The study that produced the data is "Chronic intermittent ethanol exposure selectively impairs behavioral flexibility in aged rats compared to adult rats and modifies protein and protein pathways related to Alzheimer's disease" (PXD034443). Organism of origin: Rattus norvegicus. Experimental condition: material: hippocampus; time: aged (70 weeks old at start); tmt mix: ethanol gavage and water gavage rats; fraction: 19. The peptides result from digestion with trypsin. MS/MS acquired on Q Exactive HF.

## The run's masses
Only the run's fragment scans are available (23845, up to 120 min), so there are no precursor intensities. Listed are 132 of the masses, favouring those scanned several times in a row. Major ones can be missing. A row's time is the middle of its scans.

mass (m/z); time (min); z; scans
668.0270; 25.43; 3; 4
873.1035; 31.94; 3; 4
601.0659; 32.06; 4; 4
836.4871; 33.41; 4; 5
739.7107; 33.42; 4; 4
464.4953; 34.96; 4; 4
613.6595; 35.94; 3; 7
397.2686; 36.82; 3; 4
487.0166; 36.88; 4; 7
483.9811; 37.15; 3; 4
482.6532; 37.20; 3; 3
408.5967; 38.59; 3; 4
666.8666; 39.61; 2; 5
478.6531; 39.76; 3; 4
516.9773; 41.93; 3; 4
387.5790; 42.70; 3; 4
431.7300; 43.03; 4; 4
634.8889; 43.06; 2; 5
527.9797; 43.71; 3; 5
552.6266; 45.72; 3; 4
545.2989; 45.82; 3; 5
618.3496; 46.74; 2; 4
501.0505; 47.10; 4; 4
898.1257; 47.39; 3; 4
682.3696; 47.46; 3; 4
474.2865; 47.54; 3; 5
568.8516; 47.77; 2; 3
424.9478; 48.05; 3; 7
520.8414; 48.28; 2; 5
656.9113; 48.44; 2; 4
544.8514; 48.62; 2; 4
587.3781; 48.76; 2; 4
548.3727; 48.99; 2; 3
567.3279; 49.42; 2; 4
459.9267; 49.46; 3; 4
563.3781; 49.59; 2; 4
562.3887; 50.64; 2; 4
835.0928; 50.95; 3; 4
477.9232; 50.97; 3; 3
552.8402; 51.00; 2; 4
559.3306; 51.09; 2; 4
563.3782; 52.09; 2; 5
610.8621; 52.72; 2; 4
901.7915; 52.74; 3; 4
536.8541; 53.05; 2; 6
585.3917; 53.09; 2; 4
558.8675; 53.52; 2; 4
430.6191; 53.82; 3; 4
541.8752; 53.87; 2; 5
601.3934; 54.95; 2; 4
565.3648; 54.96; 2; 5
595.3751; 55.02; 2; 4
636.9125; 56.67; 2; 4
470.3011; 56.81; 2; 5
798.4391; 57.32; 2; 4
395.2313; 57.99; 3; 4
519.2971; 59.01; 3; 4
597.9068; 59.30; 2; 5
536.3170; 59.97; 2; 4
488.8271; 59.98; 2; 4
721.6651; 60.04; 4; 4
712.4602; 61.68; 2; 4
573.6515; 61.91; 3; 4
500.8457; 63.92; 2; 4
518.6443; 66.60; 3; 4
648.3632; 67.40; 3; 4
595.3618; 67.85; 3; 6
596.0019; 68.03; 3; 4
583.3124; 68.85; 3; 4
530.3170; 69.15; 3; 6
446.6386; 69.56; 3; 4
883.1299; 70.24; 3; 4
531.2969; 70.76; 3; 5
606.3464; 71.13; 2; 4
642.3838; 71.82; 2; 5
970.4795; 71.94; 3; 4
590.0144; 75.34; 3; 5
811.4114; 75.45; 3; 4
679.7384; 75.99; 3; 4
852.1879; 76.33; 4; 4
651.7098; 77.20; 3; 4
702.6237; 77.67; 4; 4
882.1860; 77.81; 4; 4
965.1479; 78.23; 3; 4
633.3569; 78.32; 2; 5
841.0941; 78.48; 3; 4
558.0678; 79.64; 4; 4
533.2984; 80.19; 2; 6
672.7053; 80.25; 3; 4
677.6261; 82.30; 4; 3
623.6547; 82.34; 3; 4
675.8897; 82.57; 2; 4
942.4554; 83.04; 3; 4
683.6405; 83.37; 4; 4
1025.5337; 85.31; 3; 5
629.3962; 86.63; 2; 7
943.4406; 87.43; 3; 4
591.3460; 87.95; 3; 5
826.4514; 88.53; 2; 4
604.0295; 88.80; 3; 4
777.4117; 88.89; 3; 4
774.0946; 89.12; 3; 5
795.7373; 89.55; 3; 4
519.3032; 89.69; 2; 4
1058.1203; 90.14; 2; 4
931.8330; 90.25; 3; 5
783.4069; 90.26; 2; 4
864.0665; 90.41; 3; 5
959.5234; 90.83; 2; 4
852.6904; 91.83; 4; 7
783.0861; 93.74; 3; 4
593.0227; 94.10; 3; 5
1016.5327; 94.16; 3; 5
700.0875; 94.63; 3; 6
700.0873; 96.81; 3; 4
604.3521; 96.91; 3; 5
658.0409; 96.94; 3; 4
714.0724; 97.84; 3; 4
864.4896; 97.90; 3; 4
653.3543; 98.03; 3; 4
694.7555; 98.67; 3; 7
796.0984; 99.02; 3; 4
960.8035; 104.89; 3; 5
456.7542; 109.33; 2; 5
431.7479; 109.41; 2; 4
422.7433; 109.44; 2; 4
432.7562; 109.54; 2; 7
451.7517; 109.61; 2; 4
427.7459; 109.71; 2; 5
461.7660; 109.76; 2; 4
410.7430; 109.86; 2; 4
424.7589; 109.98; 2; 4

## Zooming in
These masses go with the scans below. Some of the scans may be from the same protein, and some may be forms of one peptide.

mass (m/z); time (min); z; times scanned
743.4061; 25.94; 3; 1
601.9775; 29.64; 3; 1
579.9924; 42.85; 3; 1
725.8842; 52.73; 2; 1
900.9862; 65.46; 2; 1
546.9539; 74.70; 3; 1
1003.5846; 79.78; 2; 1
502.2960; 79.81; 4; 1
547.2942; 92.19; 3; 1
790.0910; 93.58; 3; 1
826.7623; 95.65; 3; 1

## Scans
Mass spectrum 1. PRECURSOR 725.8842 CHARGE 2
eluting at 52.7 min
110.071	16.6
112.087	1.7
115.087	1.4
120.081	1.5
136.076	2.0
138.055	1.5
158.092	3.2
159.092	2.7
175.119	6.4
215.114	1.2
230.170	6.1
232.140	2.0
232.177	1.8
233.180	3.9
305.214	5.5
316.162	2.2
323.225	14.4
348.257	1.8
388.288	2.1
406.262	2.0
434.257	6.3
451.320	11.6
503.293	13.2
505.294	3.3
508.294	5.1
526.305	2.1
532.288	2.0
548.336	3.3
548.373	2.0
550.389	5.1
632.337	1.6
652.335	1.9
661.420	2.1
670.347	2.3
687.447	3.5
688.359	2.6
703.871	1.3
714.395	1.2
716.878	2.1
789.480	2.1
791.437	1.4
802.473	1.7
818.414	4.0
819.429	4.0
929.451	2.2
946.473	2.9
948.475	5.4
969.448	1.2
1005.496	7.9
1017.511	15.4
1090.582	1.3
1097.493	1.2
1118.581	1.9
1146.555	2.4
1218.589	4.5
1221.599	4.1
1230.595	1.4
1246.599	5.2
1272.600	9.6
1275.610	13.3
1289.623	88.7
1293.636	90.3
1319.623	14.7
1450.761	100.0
Candidate sequences: {"(+304.21)-EAQWEGLTGR": "99%"}
From: Glutamate receptor ionotropic, kainate 3 (Grik3, P42264)
Fragment matches:
1450.761,precursor
1017.511,y(9)
503.293,y(5)
1005.496,b(6)
175.119,y(1)
434.257,b(1)
305.214,tag ion
948.475,b(5)
818.414,y(7)
819.429,b(4)
505.294,b(2)
158.092,y(1)-NH3
946.473,y(8)
159.092,imm. W
316.162,y(3)-NH3
929.451,y(8)-NH3
716.878,precursor-H2O++
232.140,y(2)
406.262,a(1)
1118.581,b(7)
112.087,imm. R-NH3
632.337,y(6)
791.437,a(4)
1090.582,a(7)
215.114,y(2)-NH3

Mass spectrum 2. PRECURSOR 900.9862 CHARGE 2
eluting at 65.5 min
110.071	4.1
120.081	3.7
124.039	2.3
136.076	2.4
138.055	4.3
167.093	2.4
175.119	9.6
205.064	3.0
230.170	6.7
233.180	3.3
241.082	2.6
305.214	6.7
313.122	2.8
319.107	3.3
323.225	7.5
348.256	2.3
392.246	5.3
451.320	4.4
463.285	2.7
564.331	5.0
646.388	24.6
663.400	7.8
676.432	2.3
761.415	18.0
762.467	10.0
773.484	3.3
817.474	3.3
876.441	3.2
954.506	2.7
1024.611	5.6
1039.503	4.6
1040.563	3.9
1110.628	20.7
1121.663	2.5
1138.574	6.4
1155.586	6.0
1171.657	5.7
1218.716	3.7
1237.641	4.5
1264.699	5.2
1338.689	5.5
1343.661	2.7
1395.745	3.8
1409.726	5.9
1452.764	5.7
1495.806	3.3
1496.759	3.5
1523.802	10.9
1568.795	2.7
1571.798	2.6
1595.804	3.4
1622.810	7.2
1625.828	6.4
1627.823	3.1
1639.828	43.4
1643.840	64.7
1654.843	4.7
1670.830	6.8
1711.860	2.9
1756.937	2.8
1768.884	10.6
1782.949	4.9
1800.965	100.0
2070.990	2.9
Candidate sequences: {"(+304.21)-SATVVYDDSTGLIR": "99%"}
From: Glutamate receptor ionotropic, kainate 3 (Grik3, P42264)
Fragment matches:
1800.965,precursor
646.388,y(6)
761.415,y(7)
762.467,b(5)
175.119,y(1)
663.400,b(4)
305.214,tag ion
1138.574,y(10)
1155.586,b(8)
1409.726,y(13)
1338.689,y(12)
392.246,b(1)
564.331,b(3)
1039.503,y(9)
1237.641,y(11)
1040.563,b(7)
876.441,y(8)
463.285,b(2)
1343.661,b(10)
136.076,imm. Y

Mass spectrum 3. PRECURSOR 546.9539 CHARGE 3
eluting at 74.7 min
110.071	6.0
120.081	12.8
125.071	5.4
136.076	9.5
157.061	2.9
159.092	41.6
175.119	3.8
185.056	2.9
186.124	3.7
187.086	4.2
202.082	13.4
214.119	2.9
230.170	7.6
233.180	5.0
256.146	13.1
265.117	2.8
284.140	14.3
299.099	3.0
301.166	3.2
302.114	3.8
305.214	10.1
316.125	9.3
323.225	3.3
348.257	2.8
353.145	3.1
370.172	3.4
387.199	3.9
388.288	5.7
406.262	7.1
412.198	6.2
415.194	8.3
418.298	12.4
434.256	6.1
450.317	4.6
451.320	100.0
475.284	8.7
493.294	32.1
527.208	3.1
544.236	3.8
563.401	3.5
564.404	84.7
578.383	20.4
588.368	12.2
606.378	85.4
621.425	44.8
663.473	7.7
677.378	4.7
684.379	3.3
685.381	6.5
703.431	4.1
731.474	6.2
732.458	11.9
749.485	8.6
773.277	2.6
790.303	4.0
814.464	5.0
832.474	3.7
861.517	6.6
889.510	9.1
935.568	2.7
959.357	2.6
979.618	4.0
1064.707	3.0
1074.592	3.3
Candidate sequences: {"SNNVEMDWVLK(+304.21)": "99%"}
From: Heterogeneous nuclear ribonucleoprotein H (Hnrnph1, Q8VHV7)
Fragment matches:
451.320,y(1)
564.404,y(2)
159.092,imm. W
202.082,b(2)
305.214,tag ion
316.125,b(3)
415.194,b(4)
663.473,y(3)
790.303,b(7)
387.199,a(4)
544.236,b(5)
527.208,b(5)-NH3
299.099,b(3)-NH3
185.056,b(2)-NH3
959.357,b(8)-NH3
773.277,b(7)-NH3

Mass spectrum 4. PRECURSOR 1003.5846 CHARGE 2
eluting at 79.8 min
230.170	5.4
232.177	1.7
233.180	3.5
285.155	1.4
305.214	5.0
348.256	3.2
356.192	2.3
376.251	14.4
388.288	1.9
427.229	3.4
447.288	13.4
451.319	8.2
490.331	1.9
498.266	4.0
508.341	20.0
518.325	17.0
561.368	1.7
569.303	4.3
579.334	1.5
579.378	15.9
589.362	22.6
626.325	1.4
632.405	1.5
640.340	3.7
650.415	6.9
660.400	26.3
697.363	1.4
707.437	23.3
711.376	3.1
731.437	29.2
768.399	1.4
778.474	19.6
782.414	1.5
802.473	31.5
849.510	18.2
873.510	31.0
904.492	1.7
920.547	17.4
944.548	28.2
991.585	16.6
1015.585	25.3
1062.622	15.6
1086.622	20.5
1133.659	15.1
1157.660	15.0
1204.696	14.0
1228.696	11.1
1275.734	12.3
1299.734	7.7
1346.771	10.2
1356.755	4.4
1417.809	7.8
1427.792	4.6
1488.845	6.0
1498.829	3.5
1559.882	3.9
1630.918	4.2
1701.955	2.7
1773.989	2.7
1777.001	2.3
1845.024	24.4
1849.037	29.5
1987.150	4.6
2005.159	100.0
Candidate sequences: {"(+304.21)-AAAAAAAAAAAAAAGAAGK(+304.21)": "99%"}
From: Solute carrier family 12 member 2 (Slc12a2, E9PTX9)
Fragment matches:
802.473,b(7)
873.510,b(8)
731.437,b(6)
944.548,b(9)
660.400,b(5)
1015.585,b(10)
707.437,y(5)
589.362,b(4)
1086.622,b(11)
508.341,y(2)
778.474,y(6)
849.510,y(7)
920.547,y(8)
518.325,b(3)
991.585,y(9)
579.378,y(3)
1062.622,y(10)
1133.659,y(11)
1157.660,b(12)
376.251,b(1)
1204.696,y(12)
447.288,b(2)
1275.734,y(13)
1228.696,b(13)
1346.771,y(14)
451.319,y(1)
1417.809,y(15)
1299.734,b(14)
650.415,y(4)
1488.845,y(16)
305.214,tag ion
1427.792,b(16)
1356.755,b(15)
1630.918,y(18)
1559.882,y(17)
1498.829,b(17)
348.256,a(1)
490.331,a(3)
561.368,y(3)-H2O
632.405,y(4)-H2O
285.155,int(AAAA)

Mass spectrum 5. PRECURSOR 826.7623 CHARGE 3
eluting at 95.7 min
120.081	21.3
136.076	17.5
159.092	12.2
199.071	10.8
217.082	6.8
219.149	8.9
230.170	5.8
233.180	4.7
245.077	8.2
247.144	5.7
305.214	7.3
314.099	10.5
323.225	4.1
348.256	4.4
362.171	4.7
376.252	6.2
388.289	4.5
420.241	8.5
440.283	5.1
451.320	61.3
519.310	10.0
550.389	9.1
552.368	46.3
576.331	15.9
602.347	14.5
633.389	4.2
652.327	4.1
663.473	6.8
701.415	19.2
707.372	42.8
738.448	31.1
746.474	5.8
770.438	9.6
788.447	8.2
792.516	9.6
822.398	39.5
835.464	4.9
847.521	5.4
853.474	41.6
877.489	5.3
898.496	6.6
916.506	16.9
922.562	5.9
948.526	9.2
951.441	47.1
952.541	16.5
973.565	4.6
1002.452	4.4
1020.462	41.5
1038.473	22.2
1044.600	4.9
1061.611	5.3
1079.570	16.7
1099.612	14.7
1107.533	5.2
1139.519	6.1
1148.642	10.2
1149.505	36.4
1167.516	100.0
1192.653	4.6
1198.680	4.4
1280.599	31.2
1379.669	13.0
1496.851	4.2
Candidate sequences: {"(+304.21)-DVGMDESEIVFVDWTK(+304.21)": "99%"}
From: Alpha-1-acid glycoprotein (Orm1, P02764)
Fragment matches:
1167.516,b(8)
451.320,y(1)
951.441,b(6)
552.368,y(2)
707.372,b(4)
853.474,y(4)
1020.462,b(7)-H2O
822.398,b(5)
1149.505,b(8)-H2O
1280.599,b(9)
738.448,y(3)
1038.473,b(7)
120.081,imm. F
952.541,y(5)
576.331,b(3)
1099.612,y(6)
1379.669,b(10)
159.092,imm. W
199.071,int(ES-H2O)
519.310,b(2)
219.149,int(VF-CO)
420.241,b(1)
245.077,int(DE)
305.214,tag ion
217.082,int(ES)
1139.519,a(8)
247.144,int(VF)
835.464,y(4)-H2O
362.171,int(FVD)
1198.680,y(7)

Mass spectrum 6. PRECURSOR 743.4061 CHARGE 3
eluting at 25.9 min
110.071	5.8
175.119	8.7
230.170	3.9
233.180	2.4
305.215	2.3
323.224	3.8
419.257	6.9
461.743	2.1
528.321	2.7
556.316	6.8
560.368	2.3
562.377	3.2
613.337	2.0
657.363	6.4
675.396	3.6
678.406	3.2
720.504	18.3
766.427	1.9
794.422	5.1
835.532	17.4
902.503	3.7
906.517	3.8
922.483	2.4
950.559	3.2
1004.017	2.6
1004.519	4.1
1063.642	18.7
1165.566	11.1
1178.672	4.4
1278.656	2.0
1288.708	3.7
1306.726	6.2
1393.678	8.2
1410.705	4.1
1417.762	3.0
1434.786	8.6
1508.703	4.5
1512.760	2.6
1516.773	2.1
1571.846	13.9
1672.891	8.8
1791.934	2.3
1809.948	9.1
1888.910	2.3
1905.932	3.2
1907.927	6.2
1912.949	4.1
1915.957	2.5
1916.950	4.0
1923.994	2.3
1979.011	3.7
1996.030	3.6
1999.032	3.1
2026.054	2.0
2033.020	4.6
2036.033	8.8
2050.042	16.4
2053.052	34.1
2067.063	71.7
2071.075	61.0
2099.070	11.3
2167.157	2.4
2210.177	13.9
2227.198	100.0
Candidate sequences: {"(+304.21)-NHTHQQDIDDLK(+304.21)R": "50%", "(+304.21)-NHTHQQDLDDLK(+304.21)R": "50%"}
From: Protein max (Max, P52164)
Fragment matches for the first candidate:
1063.642,y(6)
720.504,y(3)
835.532,y(4)
1571.846,y(10)
1165.566,b(7)
1809.948,y(12)
1672.891,y(11)
175.119,y(1)
1434.786,y(9)
1393.678,b(9)
419.257,b(1)
556.316,b(2)
657.363,b(3)
1306.726,y(8)
110.071,imm. H
794.422,b(4)
1508.703,b(10)
1178.672,y(7)
1288.708,y(8)-H2O
950.559,y(5)
1417.762,y(9)-NH3
528.321,a(2)
922.483,b(5)
305.215,tag ion
1791.934,y(12)-H2O
461.743,b(5)++
1278.656,b(8)
766.427,a(4)

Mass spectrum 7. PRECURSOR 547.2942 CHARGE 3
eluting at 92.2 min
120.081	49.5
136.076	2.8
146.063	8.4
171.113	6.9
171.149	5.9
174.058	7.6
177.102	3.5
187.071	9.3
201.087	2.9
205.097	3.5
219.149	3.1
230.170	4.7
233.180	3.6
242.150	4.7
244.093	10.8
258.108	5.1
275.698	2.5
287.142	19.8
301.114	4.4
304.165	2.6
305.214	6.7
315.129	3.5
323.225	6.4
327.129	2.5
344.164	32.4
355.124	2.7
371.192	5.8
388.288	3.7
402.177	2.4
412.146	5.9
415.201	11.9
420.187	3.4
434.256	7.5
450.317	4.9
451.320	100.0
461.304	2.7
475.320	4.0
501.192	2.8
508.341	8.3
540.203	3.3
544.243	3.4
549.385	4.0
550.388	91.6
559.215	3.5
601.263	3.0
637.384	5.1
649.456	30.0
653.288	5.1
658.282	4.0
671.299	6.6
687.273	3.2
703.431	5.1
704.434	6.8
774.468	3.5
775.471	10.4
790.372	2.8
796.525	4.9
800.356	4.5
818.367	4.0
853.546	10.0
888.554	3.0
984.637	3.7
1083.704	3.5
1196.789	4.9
Candidate sequences: {"(+42.01)-MLGAEGGEGFVVK(+304.21)": "99%"}
From: Heterogeneous nuclear ribonucleoprotein H (Hnrnph1, Q8VHV7)
Fragment matches:
451.320,y(1)
550.388,y(2)
120.081,imm. F
344.164,b(3)
649.456,y(3)
287.142,b(2)
415.201,b(4)
244.093,int(EGG)
853.546,y(5)
187.071,int(EG)
146.063,a(1)
174.058,b(1)
171.113,int(LG)
305.214,tag ion
371.192,int(LGAE)
258.108,int(GAE)
796.525,y(4)
242.150,int(LGA)
301.114,int(GGEG)
658.282,b(7)
315.129,int(GAEG)
177.102,int(GF-CO)
205.097,int(GF)
544.243,b(5)
601.263,b(6)
201.087,int(AE)
304.165,int(GFV)
275.698,y(2)++

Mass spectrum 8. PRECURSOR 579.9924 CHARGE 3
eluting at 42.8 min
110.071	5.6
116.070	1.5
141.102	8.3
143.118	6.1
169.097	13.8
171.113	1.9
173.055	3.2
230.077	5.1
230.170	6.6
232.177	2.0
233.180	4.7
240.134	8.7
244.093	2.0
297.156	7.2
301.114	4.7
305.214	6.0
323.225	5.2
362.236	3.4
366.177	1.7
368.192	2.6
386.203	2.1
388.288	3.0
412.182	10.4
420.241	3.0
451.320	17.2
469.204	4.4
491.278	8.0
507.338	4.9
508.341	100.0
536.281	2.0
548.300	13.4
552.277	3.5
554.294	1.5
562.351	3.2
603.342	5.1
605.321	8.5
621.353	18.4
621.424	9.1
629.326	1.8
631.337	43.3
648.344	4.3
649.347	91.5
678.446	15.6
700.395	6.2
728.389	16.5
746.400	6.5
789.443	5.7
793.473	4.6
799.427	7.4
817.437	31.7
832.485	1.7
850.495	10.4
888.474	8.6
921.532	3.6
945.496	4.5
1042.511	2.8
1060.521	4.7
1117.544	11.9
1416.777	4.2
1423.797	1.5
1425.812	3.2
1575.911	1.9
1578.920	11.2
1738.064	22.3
Candidate sequences: {"(+304.21)-GEGTPAAGDGLGK(+304.21)": "99%"}
From: Solute carrier family 12 member 2 (Slc12a2, E9PTX9)
Fragment matches:
508.341,y(2)
649.347,b(4)
631.337,b(4)-H2O
817.437,b(6)
621.353,a(4)
451.320,y(1)
728.389,b(5)-H2O
678.446,y(4)
169.097,int(PA)
548.300,b(3)
1117.544,b(10)
850.495,y(6)
412.182,int(PAAGD)
621.424,y(3)
240.134,int(PAA)
888.474,b(7)
141.102,int(PA-CO)
491.278,b(2)
799.427,b(6)-H2O
297.156,int(PAAG)
746.400,b(5)
143.118,int(GL-CO)
305.214,tag ion
789.443,a(6)
230.077,int(GDG)
1060.521,b(9)
301.114,int(AGDG)
793.473,y(5)
945.496,b(8)
469.204,int(PAAGDG)
921.532,y(7)
362.236,b(1)
173.055,int(GD)
1042.511,b(9)-H2O
244.093,int(AGD)
171.113,int(GL)
832.485,y(6)-H2O

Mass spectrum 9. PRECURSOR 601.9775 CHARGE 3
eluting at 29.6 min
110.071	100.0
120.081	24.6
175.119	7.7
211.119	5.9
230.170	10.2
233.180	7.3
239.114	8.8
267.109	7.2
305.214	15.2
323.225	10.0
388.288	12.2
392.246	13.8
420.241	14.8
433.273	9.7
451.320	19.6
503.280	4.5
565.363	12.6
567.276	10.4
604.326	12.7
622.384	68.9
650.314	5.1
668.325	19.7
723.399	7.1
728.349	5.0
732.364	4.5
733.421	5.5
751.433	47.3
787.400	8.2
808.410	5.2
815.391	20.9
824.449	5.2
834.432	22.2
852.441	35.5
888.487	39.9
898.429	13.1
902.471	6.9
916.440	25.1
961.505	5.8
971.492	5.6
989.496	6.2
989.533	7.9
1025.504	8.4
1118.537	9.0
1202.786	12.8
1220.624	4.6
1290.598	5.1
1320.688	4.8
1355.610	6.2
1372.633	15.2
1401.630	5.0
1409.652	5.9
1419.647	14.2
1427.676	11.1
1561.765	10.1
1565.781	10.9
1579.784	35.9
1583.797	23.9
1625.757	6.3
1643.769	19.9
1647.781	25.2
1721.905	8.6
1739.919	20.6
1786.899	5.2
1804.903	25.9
Candidate sequences: {"(+304.21)-DM(+15.99)TFTHEGNK(+304.21)": "99%"}
From: Rap guanine nucleotide exchange factor 4 (Rapgef4, D3KR63)
Fragment matches:
110.071,imm. H
622.384,y(3)
751.433,y(4)
888.487,y(5)
852.441,b(5)-CH4SO
916.440,b(5)
120.081,imm. F
815.391,b(4)
668.325,b(3)
451.320,y(1)
305.214,tag ion
420.241,b(1)
392.246,a(1)
898.429,b(5)-H2O
604.326,b(3)-CH4SO
565.363,y(2)
567.276,b(2)
1118.537,b(7)-CH4SO
239.114,int(TH)
787.400,a(4)
989.533,y(6)
267.109,int(HE)
989.496,b(6)-CH4SO
211.119,int(TH-CO)
733.421,y(4)-H2O
650.314,b(3)-H2O
1320.688,y(9)-CH4SO
1220.624,y(8)-NH3
503.280,b(2)-CH4SO

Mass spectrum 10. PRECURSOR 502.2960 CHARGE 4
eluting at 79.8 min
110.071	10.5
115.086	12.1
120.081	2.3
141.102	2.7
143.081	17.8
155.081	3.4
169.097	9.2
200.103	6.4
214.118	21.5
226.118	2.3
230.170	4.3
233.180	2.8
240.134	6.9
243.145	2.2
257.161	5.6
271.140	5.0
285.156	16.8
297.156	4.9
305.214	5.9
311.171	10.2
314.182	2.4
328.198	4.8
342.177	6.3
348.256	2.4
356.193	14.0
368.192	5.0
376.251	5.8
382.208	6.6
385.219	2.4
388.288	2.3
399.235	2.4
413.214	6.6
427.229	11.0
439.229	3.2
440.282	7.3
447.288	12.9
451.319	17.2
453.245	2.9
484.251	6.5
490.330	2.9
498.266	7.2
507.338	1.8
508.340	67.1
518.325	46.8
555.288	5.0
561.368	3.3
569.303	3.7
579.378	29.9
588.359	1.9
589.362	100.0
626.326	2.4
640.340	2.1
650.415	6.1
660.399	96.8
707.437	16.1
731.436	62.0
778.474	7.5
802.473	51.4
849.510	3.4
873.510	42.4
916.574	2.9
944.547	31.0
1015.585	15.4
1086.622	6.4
The same neutral mass as scan 4, at another charge and at about the same time. Shared peaks include scan 4's b(11), y(1), y(2), y(3), y(4), y(5), y(6) and y(7).
Candidate sequences: {"(+304.21)-AAAAAAAAAAAAAAGAAGK(+304.21)": "99%"}
From: Solute carrier family 12 member 2 (Slc12a2, E9PTX9)
Fragment matches:
589.362,b(4)
660.399,b(5)
508.340,y(2)
731.436,b(6)
802.473,b(7)
518.325,b(3)
873.510,b(8)
944.547,b(9)
579.378,y(3)
214.118,int(AAA)
143.081,int(AA)
451.319,y(1)
285.156,int(AAAA)
707.437,y(5)
1015.585,b(10)
447.288,b(2)
115.086,int(AA-CO)
778.474,y(6)
1086.622,b(11)
200.103,int(AAG)
650.415,y(4)
305.214,tag ion
376.251,b(1)
271.140,int(AAAG)
849.510,y(7)
561.368,y(3)-H2O
490.330,a(3)
348.256,a(1)

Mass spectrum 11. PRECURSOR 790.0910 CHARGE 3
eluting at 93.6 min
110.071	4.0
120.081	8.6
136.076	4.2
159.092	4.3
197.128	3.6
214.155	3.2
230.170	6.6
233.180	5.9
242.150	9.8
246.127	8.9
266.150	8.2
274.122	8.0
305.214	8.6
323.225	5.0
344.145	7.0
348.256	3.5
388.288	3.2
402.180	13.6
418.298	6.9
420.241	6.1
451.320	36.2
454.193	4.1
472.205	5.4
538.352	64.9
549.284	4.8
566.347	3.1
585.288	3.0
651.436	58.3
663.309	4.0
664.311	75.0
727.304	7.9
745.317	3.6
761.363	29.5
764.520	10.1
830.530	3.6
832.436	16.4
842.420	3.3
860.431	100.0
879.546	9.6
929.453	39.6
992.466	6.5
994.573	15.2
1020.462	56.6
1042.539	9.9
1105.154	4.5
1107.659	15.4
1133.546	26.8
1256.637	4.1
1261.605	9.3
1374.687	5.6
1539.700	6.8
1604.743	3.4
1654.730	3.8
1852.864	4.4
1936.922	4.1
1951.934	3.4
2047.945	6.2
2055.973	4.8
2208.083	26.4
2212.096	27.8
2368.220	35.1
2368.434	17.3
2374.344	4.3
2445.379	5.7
Candidate sequences: {"(+304.21)-DEDPVC(+57.02)LQLDDILSK(+304.21)": "99%"}
From: Thioredoxin-like protein (Txnl4b, F7FL88)
Fragment matches:
860.431,b(5)
664.311,b(3)
538.352,y(2)
651.436,y(3)
1020.462,b(6)
451.320,y(1)
761.363,b(4)
1133.546,b(7)
832.436,a(5)
1107.659,y(7)
994.573,y(6)
402.180,int(C(+57.02)LQ)
764.520,y(4)
242.150,int(LQ)
879.546,y(5)
1261.605,b(8)
246.127,int(C(+57.02)L-CO)
305.214,tag ion
274.122,int(C(+57.02)L)
344.145,int(LDD)
992.466,a(6)
420.241,b(1)
1374.687,b(9)
472.205,int(QLDD)
549.284,b(2)
197.128,int(PV)
1604.743,b(11)
842.420,b(5)-H2O
214.155,int(LQ-CO)

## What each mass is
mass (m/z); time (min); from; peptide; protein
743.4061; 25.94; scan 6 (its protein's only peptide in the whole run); (+304.21)-NHTHQQDIDDLK(+304.21)R (I or L uncertain); Max (rests on one peptide)
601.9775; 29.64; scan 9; (+304.21)-DM(+15.99)TFTHEGNK(+304.21); Rapgef4
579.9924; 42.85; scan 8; (+304.21)-GEGTPAAGDGLGK(+304.21); Slc12a2
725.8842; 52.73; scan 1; (+304.21)-EAQWEGLTGR; Grik3
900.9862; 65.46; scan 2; (+304.21)-SATVVYDDSTGLIR; Grik3
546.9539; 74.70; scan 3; SNNVEMDWVLK(+304.21); Hnrnph1
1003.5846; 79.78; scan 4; (+304.21)-AAAAAAAAAAAAAAGAAGK(+304.21); Slc12a2
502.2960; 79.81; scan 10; (+304.21)-AAAAAAAAAAAAAAGAAGK(+304.21); Slc12a2
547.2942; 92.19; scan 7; (+42.01)-MLGAEGGEGFVVK(+304.21); Hnrnph1
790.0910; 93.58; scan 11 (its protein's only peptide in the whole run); (+304.21)-DEDPVC(+57.02)LQLDDILSK(+304.21); Txnl4b (rests on one peptide)
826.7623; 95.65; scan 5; (+304.21)-DVGMDESEIVFVDWTK(+304.21); Orm1

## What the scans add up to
- Scans 1 and 2: 2 peptides of Glutamate receptor ionotropic, kainate 3 (Grik3, P42264). These scans cover residues 174-187 and 368-377 of its 919 residues.
- Scans 3 and 7: 2 peptides of Heterogeneous nuclear ribonucleoprotein H (Hnrnph1, Q8VHV7). These scans cover residues 2-14 and 88-98 of its 449 residues.
- Scans 4, 8 and 10: 2 peptides of Solute carrier family 12 member 2 (Slc12a2, E9PTX9). These scans cover residues 54-66 and 89-107 of its 1203 residues.